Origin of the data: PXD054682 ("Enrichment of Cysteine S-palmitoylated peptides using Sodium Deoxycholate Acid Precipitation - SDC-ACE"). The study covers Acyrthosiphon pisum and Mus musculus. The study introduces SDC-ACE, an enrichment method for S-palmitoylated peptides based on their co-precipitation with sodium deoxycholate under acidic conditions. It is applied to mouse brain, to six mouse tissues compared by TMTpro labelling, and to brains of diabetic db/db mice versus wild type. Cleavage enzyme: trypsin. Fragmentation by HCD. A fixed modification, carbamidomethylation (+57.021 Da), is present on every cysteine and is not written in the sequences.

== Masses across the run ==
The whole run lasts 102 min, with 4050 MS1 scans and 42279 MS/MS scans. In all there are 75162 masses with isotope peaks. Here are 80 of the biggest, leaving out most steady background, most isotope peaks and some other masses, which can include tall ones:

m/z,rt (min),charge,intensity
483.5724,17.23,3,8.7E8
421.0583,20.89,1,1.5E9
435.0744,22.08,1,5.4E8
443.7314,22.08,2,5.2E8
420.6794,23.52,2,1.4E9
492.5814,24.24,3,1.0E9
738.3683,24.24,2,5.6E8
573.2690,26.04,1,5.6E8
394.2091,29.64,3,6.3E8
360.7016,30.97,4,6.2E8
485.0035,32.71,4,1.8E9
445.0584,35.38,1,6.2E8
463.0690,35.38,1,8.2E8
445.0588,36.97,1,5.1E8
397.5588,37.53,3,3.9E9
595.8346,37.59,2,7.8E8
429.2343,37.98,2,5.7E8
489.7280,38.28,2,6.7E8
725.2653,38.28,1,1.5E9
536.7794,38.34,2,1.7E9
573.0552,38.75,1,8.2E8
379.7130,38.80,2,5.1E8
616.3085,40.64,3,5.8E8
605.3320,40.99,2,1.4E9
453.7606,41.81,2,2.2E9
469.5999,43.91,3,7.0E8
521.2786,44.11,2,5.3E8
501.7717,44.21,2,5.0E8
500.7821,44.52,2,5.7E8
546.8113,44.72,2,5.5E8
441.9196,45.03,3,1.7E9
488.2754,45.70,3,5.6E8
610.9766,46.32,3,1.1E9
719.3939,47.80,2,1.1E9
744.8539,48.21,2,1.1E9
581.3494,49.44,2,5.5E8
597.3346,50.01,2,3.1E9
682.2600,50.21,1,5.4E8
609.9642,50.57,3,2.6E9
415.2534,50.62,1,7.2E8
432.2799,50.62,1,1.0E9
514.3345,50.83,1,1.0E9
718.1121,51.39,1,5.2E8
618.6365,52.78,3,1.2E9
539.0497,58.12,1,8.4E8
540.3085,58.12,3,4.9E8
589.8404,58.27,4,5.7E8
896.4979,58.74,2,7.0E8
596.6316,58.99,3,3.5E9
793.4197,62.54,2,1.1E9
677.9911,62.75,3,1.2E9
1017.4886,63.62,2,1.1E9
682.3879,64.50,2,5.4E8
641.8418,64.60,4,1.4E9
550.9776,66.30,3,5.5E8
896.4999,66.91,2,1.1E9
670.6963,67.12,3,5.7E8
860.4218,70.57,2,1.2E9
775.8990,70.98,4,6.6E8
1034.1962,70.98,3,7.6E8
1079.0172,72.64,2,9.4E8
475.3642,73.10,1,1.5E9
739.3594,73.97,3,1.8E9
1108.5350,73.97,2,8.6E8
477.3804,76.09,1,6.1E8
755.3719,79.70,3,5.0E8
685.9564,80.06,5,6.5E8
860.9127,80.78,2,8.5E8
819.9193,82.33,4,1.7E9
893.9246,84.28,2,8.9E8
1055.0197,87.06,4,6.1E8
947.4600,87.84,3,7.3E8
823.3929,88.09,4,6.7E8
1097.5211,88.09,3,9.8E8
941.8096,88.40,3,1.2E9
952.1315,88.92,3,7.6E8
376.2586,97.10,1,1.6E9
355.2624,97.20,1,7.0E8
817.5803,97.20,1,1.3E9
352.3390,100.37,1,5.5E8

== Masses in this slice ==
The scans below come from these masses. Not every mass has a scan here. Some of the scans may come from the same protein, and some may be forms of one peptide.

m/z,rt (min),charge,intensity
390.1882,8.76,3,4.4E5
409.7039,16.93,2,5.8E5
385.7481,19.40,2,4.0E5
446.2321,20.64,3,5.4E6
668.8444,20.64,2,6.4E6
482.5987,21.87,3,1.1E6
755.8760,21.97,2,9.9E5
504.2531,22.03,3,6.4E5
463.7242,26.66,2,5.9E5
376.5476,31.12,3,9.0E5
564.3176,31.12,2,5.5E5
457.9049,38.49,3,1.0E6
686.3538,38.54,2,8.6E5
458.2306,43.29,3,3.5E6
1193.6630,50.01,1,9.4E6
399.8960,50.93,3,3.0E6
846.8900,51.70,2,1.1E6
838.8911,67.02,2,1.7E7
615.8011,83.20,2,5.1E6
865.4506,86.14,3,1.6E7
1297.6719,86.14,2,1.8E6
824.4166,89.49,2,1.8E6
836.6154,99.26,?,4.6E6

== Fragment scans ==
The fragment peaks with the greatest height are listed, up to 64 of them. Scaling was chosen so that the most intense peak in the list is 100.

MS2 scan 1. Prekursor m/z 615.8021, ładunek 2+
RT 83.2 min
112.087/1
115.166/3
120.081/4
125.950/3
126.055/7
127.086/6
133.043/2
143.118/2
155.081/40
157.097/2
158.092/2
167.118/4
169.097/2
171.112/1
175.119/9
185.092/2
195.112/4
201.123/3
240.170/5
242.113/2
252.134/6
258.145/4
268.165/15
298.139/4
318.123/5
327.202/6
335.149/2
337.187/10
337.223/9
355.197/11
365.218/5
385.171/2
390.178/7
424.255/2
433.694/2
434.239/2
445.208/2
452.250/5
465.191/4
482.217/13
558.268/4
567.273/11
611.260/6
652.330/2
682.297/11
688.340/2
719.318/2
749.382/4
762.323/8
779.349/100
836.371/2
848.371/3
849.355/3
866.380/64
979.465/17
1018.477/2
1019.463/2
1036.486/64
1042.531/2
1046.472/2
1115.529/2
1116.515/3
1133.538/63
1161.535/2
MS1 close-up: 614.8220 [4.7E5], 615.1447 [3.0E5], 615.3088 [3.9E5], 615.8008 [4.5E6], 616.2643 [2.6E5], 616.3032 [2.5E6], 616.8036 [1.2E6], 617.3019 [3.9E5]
Putative peptide: PPGLSPAEFCR - secure, 99%
From: Mitochondrial Rho GTPase 2 (Rhot2, Q8JZN7)
Fragment assignments: y(6) 779.349, y(9) 1036.486, y(7) 866.380, y(10) 1133.538, int. PG 155.081, y(8) 979.465, int. PGL 268.165, y(3) 482.217, y(5) 682.297, y(10)²⁺ 567.273, int. PGLS 355.197, y(1) 175.119, a(4) 337.223, y(6)-NH3 762.323, y(6)²⁺ 390.178, int. PG-CO 127.086, y(4) 611.260, b(3) 252.134, b(5) 452.250, y(2)-NH3 318.123, b(4) 365.218, int. PAE 298.139, b(8) 749.382, a(2) 167.118, b(2) 195.112, int. GLS 258.145, imm. F 120.081, y(10)-H2O²⁺ 558.268, y(3)-NH3 465.191, y(7)-NH3 849.355, y(10)-NH3 1116.515, y(7)-H2O 848.371, int. LS 201.123, b(5)-H2O 434.239, int. GL-CO 143.118, int. PAEF 445.208, y(2) 335.149, y(9)-H2O 1018.477, imm. C(cam) 133.043, y(1)-NH3 158.092, a(5) 424.255, int. PA 169.097, y(7)²⁺ 433.694, y(10)-H2O 1115.529, int. SPAE 385.171, y(9)-NH3 1019.463, int. SP 185.092, int. SP-CO 157.097, int. GL 171.112, imm. R-NH3 112.087

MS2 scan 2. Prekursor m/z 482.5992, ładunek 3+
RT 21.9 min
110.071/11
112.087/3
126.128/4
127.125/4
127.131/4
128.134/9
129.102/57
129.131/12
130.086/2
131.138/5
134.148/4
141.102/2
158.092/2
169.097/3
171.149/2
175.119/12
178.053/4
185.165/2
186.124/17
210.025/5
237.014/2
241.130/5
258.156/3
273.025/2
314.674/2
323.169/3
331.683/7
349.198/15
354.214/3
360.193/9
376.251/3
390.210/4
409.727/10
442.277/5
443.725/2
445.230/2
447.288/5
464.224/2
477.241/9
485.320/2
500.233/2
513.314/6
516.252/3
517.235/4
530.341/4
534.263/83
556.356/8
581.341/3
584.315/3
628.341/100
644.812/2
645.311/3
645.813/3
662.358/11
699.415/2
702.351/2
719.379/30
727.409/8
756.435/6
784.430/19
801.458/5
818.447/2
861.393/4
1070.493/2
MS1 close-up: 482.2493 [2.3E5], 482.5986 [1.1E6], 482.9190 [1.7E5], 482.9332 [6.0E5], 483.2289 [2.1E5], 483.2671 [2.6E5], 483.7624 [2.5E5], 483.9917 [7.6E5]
Putative peptide: TRLAADVGKGSSQR - secure, 99%
From: ADP/ATP translocase 1 (Slc25a4, P48962)
Fragment assignments: b(6) 628.341, y(5) 534.263, y(7) 719.379, b(8) 784.430, b(3)²⁺ 186.124, y(1) 175.119, y(6) 662.358, y(8)²⁺ 409.727, y(7)²⁺ 360.193, y(4) 477.241, b(7) 727.409, y(6)²⁺ 331.683, a(8) 756.435, b(5) 513.314, b(2)-NH3 241.130, b(4) 442.277, y(3) 390.210, y(5)-NH3 517.235, y(5)-H2O 516.252, imm. R-NH3 112.087, y(6)-NH3²⁺ 323.169, b(2) 258.156, b(3)-NH3 354.214, b(6)²⁺ 314.674, y(7)-NH3 702.351, a(5) 485.320, y(1)-NH3 158.092, a(7) 699.415, y(8) 818.447

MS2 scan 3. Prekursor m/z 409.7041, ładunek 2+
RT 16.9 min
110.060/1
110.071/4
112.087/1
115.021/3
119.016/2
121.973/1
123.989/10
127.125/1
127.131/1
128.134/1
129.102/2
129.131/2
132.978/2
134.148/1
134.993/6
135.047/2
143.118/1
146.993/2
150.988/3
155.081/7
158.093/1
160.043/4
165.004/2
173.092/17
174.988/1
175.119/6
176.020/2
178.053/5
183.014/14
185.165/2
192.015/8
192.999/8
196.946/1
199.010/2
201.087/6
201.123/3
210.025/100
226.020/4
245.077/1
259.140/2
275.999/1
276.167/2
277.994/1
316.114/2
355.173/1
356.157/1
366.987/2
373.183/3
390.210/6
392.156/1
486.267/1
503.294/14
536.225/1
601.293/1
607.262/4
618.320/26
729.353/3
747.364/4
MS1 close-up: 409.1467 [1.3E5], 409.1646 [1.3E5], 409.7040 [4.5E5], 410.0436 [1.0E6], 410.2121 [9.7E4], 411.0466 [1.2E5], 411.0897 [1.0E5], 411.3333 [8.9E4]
Putative peptide: AEDLNTR - probable, 95%
From: Transmembrane emp24 domain-containing protein 7 (Tmed7, D3YZZ5)
Fragment assignments: y(5) 618.320, a(2) 173.092, y(4) 503.294, b(2) 201.087, y(3) 390.210, y(1) 175.119, y(6) 747.364, y(6)-H2O 729.353, y(3)-NH3 373.183, y(2) 276.167, y(2)-NH3 259.140, b(3) 316.114, y(1)-NH3 158.093, y(5)-NH3 601.293, imm. R-NH3 112.087, y(4)-NH3 486.267

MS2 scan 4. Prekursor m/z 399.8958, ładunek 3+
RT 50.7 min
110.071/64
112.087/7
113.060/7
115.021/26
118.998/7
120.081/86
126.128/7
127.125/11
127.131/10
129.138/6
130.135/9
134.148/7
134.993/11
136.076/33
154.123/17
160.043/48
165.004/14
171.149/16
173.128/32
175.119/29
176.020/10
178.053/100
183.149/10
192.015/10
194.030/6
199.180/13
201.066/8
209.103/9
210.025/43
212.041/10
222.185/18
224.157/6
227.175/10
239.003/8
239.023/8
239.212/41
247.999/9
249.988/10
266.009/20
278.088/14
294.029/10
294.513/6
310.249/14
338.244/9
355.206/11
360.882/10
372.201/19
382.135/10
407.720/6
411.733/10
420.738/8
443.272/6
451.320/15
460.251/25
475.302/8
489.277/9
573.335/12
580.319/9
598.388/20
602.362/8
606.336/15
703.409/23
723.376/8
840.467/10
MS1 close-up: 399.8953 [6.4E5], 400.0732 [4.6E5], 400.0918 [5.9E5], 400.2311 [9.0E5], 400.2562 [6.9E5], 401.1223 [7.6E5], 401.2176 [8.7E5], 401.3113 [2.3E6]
Putative peptide: FPLHTINTVR - secure, 98%
From: Mitochondrial Rho GTPase 2 (Rhot2, Q8JZN7)
Fragment assignments: imm. F 120.081, imm. H 110.071, y(1) 175.119, y(6) 703.409, b(6)²⁺ 355.206, y(7) 840.467, y(7)-H2O²⁺ 411.733, y(4) 489.277, y(5) 602.362, y(7)²⁺ 420.738, imm. R-NH3 112.087

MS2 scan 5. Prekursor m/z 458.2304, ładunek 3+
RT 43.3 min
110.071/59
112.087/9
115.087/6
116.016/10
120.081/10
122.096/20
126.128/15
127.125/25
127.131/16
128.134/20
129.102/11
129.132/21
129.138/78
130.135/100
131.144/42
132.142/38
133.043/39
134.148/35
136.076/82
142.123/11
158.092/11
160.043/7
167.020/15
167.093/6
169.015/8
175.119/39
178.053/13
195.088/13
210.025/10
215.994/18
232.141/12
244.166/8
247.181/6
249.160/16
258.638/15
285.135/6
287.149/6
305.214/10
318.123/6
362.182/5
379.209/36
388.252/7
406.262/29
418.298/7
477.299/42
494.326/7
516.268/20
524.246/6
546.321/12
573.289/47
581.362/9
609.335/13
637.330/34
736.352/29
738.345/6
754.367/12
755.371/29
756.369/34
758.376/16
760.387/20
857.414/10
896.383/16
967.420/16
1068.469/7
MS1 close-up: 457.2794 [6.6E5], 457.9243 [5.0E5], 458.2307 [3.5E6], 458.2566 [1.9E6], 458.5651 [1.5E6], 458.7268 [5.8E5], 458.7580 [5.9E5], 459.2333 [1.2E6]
Putative peptide: unassigned

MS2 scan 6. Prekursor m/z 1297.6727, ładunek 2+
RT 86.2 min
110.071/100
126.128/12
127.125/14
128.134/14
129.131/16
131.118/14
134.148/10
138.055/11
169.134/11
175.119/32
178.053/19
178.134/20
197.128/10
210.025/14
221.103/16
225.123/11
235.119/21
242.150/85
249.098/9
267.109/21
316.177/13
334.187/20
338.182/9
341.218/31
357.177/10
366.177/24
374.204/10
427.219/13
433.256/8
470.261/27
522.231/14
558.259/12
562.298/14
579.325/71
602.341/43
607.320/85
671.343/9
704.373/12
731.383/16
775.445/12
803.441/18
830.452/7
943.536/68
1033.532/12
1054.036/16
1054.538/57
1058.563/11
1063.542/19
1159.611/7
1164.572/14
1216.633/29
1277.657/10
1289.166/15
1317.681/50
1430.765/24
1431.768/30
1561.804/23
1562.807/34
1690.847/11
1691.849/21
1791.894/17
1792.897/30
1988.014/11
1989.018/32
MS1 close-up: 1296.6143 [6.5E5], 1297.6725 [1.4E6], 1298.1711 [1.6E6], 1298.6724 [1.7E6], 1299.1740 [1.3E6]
Putative peptide: LQVEHPVTEMITGTDLVEWQLR - secure, 99%
From: Methylcrotonoyl-CoA carboxylase subunit alpha, mitochondrial (Mccc1, Q99MR8)
Fragment assignments: imm. H 110.071, b(2) 242.150, b(5) 607.320, a(5) 579.325, y(7) 943.536, y(18)-NH3²⁺ 1054.538, y(11) 1317.681, y(4) 602.341, y(13) isotope 1562.807, y(1) 175.119, b(3) 341.218, y(15) isotope 1792.897, y(12) isotope 1431.768, y(10) 1216.633, b(4) 470.261, y(12) 1430.765, int. VEH 366.177, y(13) 1561.804, y(14) isotope 1691.849, int. EH 267.109, int. HP 235.119, int. HPV 334.187, b(7) 803.441, y(15) 1791.894, y(18)-H2O²⁺ 1054.036, y(5) 731.383, precursor-NH3²⁺ 1289.166, b(10) 1164.572, int. PVTE 427.219, int. PVTEM 558.259, b(6) 704.373, b(9) 1033.532, a(7) 775.445, y(14) 1690.847, b(2)-NH3 225.123, y(8) 1058.563, y(17) 1988.014, int. PV-CO 169.134, int. PV 197.128, b(11) 1277.657, int. QVE 357.177, int. EH-H2O 249.098, int. PVTEMI 671.343, y(6) 830.452, y(9) 1159.611

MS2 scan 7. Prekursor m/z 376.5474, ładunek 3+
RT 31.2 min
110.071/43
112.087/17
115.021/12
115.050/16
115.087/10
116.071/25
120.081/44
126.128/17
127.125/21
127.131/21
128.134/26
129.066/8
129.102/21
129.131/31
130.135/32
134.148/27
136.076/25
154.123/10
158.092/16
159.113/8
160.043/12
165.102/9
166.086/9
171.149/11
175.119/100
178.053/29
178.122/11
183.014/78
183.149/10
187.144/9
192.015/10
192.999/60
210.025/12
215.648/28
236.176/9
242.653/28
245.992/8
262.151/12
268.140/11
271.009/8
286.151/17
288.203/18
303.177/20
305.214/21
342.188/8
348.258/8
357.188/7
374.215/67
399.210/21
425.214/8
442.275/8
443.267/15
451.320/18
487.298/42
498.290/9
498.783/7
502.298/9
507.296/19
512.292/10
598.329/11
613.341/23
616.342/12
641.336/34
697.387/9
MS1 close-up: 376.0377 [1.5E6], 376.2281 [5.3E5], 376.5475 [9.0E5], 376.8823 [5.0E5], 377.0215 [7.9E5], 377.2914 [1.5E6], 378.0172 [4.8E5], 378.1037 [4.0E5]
Putative peptide: GGQRLELAQR - secure, 99%
From: Autophagy-related protein 9A (Atg9a, Q68FE2)
Fragment assignments: y(1) 175.119, y(3) 374.215, y(4) 487.298, b(6) 641.336, a(6) 613.341, b(4) 399.210, y(2) 303.177, y(8)²⁺ 507.296, imm. R-NH3 112.087, y(2)-NH3 286.151, y(1)-NH3 158.092, b(2) 115.050, y(7)²⁺ 443.267, y(5) 616.342, y(5)-H2O 598.329, b(5) 512.292, y(8)-H2O²⁺ 498.290, int. GQR 342.188, y(3)-NH3 357.188, y(8)-NH3²⁺ 498.783

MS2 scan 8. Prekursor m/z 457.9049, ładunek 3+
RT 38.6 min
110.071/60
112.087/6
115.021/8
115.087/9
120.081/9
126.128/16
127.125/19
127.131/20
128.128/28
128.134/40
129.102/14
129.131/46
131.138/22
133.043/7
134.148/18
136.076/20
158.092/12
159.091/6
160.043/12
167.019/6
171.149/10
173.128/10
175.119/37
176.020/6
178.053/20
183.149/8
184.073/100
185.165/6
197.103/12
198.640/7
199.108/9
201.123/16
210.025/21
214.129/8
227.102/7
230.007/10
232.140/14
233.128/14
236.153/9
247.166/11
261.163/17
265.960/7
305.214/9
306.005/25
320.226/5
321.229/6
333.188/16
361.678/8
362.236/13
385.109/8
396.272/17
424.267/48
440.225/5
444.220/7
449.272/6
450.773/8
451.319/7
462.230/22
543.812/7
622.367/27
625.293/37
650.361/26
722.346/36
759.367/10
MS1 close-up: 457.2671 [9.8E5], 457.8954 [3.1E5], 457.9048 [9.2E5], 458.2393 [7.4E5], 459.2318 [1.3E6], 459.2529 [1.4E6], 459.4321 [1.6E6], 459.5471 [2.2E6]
Putative peptide: GRPLPEPYEASR - secure, 99%
From: Lethal(2) giant larvae protein homolog 1 (Llgl1, Q80Y17)
Fragment assignments: b(4) 424.267, y(1) 175.119, y(5) 625.293, y(6) 722.346, a(6) 622.367, b(6) 650.361, y(4) 462.230, imm. Y 136.076, a(4) 396.272, b(5)²⁺ 261.163, y(3) 333.188, y(1)-NH3 158.092, b(2)-NH3 197.103, b(2) 214.129, y(6)²⁺ 361.678, y(4)-H2O 444.220, imm. R-NH3 112.087

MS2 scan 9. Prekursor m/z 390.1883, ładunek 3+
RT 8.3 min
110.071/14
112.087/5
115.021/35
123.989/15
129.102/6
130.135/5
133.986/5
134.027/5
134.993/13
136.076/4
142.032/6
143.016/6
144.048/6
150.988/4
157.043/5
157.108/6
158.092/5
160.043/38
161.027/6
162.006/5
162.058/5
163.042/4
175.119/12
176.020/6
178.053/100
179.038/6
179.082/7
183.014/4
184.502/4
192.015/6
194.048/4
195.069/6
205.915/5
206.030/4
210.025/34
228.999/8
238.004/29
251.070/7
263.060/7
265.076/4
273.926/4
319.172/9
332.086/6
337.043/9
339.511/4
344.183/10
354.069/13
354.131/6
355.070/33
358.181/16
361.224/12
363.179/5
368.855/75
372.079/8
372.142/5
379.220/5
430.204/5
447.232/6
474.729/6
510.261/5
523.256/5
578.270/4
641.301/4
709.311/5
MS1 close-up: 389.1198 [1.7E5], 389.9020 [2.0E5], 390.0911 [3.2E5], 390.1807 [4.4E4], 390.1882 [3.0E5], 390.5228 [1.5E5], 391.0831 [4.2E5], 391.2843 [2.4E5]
Putative peptide: RRM[Oxidation]MMQSGR - favoured, 75% / RRMM[Oxidation]MQSGR - outside chance, 15%
From: ADP/ATP translocase 1 (Slc25a4, P48962) (or a close relative)
Fragment assignments (first sequence): precursor-CH4SO³⁺ 368.855, y(1) 175.119, y(3) 319.172, y(4) 447.232, b(2)²⁺ 157.108, imm. R-NH3 112.087, y(6) 709.311, y(1)-NH3 158.092, y(4)-NH3 430.204, y(5) 578.270

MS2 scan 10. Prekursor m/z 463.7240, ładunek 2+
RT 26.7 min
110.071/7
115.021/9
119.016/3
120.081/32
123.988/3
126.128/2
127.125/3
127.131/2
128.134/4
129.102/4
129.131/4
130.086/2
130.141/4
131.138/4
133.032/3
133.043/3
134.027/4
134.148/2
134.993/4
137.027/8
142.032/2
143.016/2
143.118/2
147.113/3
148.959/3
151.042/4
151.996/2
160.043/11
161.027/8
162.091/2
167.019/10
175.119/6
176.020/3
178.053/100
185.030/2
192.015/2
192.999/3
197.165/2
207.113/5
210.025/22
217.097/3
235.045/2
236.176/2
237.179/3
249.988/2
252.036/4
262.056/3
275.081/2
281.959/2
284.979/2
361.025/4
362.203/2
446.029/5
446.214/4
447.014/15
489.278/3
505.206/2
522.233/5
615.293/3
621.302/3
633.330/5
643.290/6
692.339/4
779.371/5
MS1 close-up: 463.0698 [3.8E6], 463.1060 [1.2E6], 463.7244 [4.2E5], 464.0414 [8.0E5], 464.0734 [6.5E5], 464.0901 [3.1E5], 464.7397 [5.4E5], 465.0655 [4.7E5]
Putative peptide: FSAVCNTK - secure, 99%
From: ATP-binding cassette sub-family A member 6 (Abca6, Q8K441)
Fragment assignments: imm. F 120.081, y(4) 522.233, y(7) 779.371, a(2) 207.113, y(1)-H2O 129.102, y(6) 692.339, imm. C(cam) 133.043, y(5) 621.302, y(1) 147.113, b(2)-H2O 217.097, y(4)-NH3 505.206, y(1)-NH3 130.086, y(3) 362.203

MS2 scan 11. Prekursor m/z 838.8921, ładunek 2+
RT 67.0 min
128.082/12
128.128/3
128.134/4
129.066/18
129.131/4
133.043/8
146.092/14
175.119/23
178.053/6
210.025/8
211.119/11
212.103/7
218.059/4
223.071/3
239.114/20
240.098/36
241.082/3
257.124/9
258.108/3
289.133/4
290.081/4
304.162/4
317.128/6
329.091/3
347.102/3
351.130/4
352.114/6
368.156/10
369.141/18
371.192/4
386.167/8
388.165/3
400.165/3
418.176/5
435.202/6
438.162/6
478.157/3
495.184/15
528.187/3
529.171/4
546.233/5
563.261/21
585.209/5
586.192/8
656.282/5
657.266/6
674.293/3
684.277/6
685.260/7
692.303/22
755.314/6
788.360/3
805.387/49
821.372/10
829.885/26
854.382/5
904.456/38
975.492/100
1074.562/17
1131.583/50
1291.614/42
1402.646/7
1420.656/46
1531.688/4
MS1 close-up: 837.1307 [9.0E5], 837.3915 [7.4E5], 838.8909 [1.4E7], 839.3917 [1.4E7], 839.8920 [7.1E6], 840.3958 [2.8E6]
Putative peptide: QQECGVAVLEQMER - secure, 99%
From: Evolutionarily conserved signaling intermediate in Toll pathway, mitochondrial (Ecsit, Q9QZH6)
Fragment assignments: y(8) 975.492, y(10) 1131.583, y(6) 805.387, y(12) 1420.656, y(11) 1291.614, y(7) 904.456, b(2)-NH3 240.098, precursor-H2O²⁺ 829.885, y(1) 175.119, y(5) 692.303, y(4) 563.261, b(2)-H2O 239.114, b(3)-NH3 369.141, y(9) 1074.562, b(3)-H2O 368.156, b(2) 257.124, b(5)-NH3 586.192, b(3) 386.167, imm. C(cam) 133.043, y(12)-H2O 1402.646, b(6)-NH3 685.260, y(3) 435.202, b(7)-H2O 755.314, b(6)-H2O 684.277, int. CGV 317.128, y(3)-NH3 418.176, b(8)-H2O 854.382, b(5)-H2O 585.209, y(4)-NH3 546.233, b(4)-NH3 529.171, int. LEQ 371.192, y(2) 304.162, int. CG 218.059, int. EC 290.081, y(13)-NH3 1531.688, y(6)-NH3 788.360, int. QE 258.108, int. ECG 347.102, y(5)-H2O 674.293, int. ECG-H2O 329.091, int. CGVA 388.165, b(4)-H2O 528.187

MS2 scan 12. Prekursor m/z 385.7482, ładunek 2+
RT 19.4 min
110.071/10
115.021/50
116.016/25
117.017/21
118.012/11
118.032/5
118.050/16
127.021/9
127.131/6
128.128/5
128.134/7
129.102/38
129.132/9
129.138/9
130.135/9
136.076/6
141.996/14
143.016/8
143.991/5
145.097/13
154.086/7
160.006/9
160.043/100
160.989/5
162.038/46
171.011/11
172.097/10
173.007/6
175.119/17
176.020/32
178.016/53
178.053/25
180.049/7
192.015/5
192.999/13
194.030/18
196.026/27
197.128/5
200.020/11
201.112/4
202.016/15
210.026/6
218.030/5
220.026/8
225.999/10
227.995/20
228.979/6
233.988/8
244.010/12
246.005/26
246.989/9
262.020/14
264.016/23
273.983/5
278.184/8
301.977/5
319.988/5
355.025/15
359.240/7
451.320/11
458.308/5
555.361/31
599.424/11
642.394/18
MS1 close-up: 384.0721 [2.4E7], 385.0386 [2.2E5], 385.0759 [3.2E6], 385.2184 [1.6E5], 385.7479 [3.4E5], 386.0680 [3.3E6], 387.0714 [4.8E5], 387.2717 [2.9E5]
Putative peptide: KSPVLAR - probable, 90%
From: Lethal(2) giant larvae protein homolog 1 (Llgl1, Q80Y17)
Fragment assignments: y(5) 555.361, y(6) 642.394, y(1) 175.119, y(5)²⁺ 278.184, y(3) 359.240, y(4) 458.308

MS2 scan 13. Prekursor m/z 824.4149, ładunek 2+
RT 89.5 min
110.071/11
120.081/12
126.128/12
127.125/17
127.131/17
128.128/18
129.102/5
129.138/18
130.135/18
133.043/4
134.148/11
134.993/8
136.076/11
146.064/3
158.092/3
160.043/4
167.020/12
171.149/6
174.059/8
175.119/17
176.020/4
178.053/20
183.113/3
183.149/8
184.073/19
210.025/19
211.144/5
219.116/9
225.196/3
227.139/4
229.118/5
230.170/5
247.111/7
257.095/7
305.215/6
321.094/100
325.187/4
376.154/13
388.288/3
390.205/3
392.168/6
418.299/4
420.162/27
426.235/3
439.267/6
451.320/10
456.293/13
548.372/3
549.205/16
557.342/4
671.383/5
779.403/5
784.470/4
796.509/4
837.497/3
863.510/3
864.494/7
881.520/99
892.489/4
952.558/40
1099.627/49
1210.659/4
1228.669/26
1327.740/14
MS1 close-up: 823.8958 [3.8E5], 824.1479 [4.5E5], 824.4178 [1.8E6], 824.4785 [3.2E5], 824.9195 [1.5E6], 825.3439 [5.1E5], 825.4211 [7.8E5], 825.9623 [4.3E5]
Putative peptide: [Acetyl]-MM[Oxidation]VEFAPLNTPLAR - probable, 95%
From: 2-acylglycerol O-acyltransferase 1 (Mogat1, Q91ZV4)
Fragment assignments: b(2) 321.094, y(8) 881.520, y(10) 1099.627, y(9) 952.558, b(3) 420.162, y(11) 1228.669, y(1) 175.119, b(4) 549.205, y(12) 1327.740, y(4) 456.293, int. M[Oxidation]VE 376.154, imm. F 120.081, int. M[Oxidation]V-CO 219.116, b(1) 174.059, int. PL-CO 183.149, b(2)-CH4SO 257.095, y(8)-NH3 864.494, int. M[Oxidation]V 247.111, a(3) 392.168, y(4)-NH3 439.267, y(6) 671.383, int. VE 229.118, int. PL 211.144, int. PLN 325.187, y(5) 557.342, y(11)-H2O 1210.659, y(7) 784.470, y(1)-NH3 158.092, int. PLNT 426.235, y(8)-H2O 863.510, a(1) 146.064

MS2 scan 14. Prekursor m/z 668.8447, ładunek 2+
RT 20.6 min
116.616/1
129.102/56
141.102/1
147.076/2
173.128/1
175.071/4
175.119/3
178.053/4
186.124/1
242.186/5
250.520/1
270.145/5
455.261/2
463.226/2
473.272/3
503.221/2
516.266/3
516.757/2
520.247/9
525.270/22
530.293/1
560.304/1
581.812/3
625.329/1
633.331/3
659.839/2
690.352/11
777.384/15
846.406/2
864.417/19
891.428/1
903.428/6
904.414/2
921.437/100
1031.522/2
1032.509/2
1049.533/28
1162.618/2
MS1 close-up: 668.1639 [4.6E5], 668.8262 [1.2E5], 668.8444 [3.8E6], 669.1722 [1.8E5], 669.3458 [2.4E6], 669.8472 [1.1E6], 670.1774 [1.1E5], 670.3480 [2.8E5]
Putative peptide: SSIKGSSGLGGGSSR - secure, 99%
From: Keratin, type I cytoskeletal 17 (Krt17, Q9QWL7) (or a close relative), a common contaminant
Fragment assignments: y(11) 921.437, y(12) 1049.533, y(12)²⁺ 525.270, y(10) 864.417, y(9) 777.384, y(8) 690.352, y(6) 520.247, y(11)-H2O 903.428, int. IK 242.186, b(3)-H2O 270.145, b(2) 175.071, y(1) 175.119, y(7) 633.331, b(5) 473.272, y(13)²⁺ 581.812, y(12)-H2O²⁺ 516.266, y(11)-NH3 904.414, y(13) 1162.618, a(2) 147.076, y(12)-NH3 1032.509, y(6)-NH3 503.221, y(12)-H2O 1031.522, precursor-H2O²⁺ 659.839, y(5) 463.226, y(12)-NH3²⁺ 516.757, y(10)-H2O 846.406, b(5)-H2O 455.261, y(14)²⁺ 625.329, b(6) 560.304, int. KG 186.124

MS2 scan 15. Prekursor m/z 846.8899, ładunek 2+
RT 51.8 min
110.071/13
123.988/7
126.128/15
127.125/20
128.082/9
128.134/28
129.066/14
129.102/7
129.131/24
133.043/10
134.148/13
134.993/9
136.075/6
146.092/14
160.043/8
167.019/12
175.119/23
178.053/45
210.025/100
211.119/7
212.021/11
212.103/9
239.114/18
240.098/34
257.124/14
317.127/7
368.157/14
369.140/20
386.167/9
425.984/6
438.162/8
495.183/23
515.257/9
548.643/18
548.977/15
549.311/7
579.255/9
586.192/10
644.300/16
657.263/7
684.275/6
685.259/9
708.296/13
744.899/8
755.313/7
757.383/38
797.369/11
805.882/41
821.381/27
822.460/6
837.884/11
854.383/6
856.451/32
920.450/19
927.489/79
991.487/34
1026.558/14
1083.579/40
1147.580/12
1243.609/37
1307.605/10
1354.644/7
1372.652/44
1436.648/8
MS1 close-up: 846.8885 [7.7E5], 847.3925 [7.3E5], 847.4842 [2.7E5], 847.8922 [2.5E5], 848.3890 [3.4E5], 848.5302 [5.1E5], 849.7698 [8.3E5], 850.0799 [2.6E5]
Relative to scan 11, the neutral mass is about 16.00 Da heavier. Recurring here: that scan's b(2), b(3) and y(1). Moved by the same mass: scan 11's y(4) to 579.255, y(5) to 708.296, y(6) to 821.381, y(7) to 920.450, y(8) to 991.487.
Putative peptide: QQECGVAVLEQM[Oxidation]ER - secure, 99%
From: Evolutionarily conserved signaling intermediate in Toll pathway, mitochondrial (Ecsit, Q9QZH6)
Fragment assignments: y(8)-CH4SO 927.489, y(12)-CH4SO 1372.652, y(10)-CH4SO 1083.579, y(6)-CH4SO 757.383, y(11)-CH4SO 1243.609, y(8) 991.487, b(2)-NH3 240.098, y(7)-CH4SO 856.451, y(6) 821.381, y(1) 175.119, b(3)-NH3 369.140, y(7) 920.450, b(2)-H2O 239.114, y(5)-CH4SO 644.300, b(2) 257.124, b(3)-H2O 368.157, y(9)-CH4SO 1026.558, y(5) 708.296, y(10) 1147.580, precursor-H2O²⁺ 837.884, b(5)-NH3 586.192, y(11) 1307.605, imm. C(cam) 133.043, y(4) 579.255, y(4)-CH4SO 515.257, b(3) 386.167, b(6)-NH3 685.259, y(12) 1436.648, int. CGV 317.127, b(7)-H2O 755.313, b(8)-H2O 854.383, b(6)-H2O 684.275

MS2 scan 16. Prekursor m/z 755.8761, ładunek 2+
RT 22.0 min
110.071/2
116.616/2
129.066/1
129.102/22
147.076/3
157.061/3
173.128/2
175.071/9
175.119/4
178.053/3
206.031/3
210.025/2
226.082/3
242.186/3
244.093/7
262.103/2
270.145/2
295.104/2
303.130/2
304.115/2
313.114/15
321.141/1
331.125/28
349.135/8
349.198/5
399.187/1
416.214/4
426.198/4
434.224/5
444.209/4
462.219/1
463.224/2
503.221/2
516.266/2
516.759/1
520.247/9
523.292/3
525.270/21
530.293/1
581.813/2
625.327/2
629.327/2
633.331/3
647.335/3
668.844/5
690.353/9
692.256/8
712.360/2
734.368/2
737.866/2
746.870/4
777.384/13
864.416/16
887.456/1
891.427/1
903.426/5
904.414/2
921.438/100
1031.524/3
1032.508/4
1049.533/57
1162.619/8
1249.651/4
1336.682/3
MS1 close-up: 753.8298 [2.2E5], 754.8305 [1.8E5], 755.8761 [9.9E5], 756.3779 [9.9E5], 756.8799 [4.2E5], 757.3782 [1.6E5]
Against scan 14, this peptide measures about 174.06 Da heavier. Shared peaks include that scan's y(9), y(10), y(11), y(12), y(12)²⁺, y(13), y(13)²⁺ and y(14)²⁺. Shifted by that mass: that scan's b(5) to 647.335 (b(7) here), b(6) to 734.368 (b(8) here).
Putative peptide: SSSSIKGSSGLGGGSSR - secure, 99%
From: Keratin, type I cytoskeletal 17 (Krt17, Q9QWL7) (or a close relative), a common contaminant
Fragment assignments: y(11) 921.438, y(12) 1049.533, b(4)-H2O 331.125, y(12)²⁺ 525.270, y(10) 864.416, y(9) 777.384, b(2) 175.071, y(8) 690.353, y(6) 520.247, b(4) 349.135, y(13) 1162.619, b(3)-H2O 244.093, y(11)-H2O 903.426, y(15)²⁺ 668.844, a(5) 434.224, precursor-H2O²⁺ 746.870, b(5)-H2O 444.209, y(1) 175.119, y(12)-NH3 1032.508, y(14) 1249.651, a(2) 147.076, b(7) 647.335, y(7) 633.331, int. IK 242.186, b(2)-H2O 157.061, y(12)-H2O 1031.524, y(15) 1336.682, y(13)²⁺ 581.813, y(12)-H2O²⁺ 516.266, y(14)²⁺ 625.327, y(11)-NH3 904.414, b(3) 262.103, y(16)²⁺ 712.360, y(5) 463.224, y(6)-NH3 503.221, b(7)-H2O 629.327, b(8) 734.368, a(4) 321.141, b(5) 462.219, y(12)-NH3²⁺ 516.759

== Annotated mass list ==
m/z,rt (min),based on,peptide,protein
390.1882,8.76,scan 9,RRM[Oxidation]MMQSGR (site uncertain),Slc25a4 (or a close relative)
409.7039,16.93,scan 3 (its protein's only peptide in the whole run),AEDLNTR,Tmed7 (rests on one peptide)
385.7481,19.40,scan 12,KSPVLAR,Llgl1
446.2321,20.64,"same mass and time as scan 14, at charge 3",SSIKGSSGLGGGSSR,"Krt17 (or a close relative), a contaminant"
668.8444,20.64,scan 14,SSIKGSSGLGGGSSR,"Krt17 (or a close relative), a contaminant"
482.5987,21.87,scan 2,TRLAADVGKGSSQR,Slc25a4
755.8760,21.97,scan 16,SSSSIKGSSGLGGGSSR,"Krt17 (or a close relative), a contaminant"
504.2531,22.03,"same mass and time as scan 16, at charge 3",SSSSIKGSSGLGGGSSR,"Krt17 (or a close relative), a contaminant"
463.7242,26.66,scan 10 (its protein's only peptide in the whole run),FSAVCNTK,Abca6 (rests on one peptide)
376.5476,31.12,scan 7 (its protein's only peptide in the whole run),GGQRLELAQR,Atg9a (rests on one peptide)
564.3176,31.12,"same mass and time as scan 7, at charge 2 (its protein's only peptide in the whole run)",GGQRLELAQR,Atg9a (rests on one peptide)
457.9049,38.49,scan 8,GRPLPEPYEASR,Llgl1
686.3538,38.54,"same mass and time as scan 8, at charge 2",GRPLPEPYEASR,Llgl1
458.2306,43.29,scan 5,unknown,-
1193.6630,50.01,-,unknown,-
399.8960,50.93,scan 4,FPLHTINTVR,Rhot2
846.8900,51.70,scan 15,QQECGVAVLEQM[Oxidation]ER,Ecsit
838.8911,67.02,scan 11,QQECGVAVLEQMER,Ecsit
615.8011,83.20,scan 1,PPGLSPAEFCR,Rhot2
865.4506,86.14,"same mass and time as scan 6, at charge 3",LQVEHPVTEMITGTDLVEWQLR,Mccc1
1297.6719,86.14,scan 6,LQVEHPVTEMITGTDLVEWQLR,Mccc1
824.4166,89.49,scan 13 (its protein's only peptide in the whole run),[Acetyl]-MM[Oxidation]VEFAPLNTPLAR,Mogat1 (rests on one peptide)
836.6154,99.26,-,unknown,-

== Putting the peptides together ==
- Scans 1 and 4: 2 peptides of Mitochondrial Rho GTPase 2 (Rhot2, Q8JZN7). These scans cover residues 452-461 and 536-546 of its 620 residues.
- Scans 2 and 9: 2 peptides of ADP/ATP translocase 1 (Slc25a4, P48962). These scans cover residues 139-152 and 236-244 of its 298 residues. 1 of the peptides could also come from a close relative.
- Scans 8 and 12: 2 peptides of Lethal(2) giant larvae protein homolog 1 (Llgl1, Q80Y17). These scans cover residues 628-634 and 799-810 of its 1036 residues.
- Scans 14 and 16: 2 peptides of Keratin, type I cytoskeletal 17 (Krt17, Q9QWL7), a common contaminant. These scans cover residues 10-26 of its 433 residues.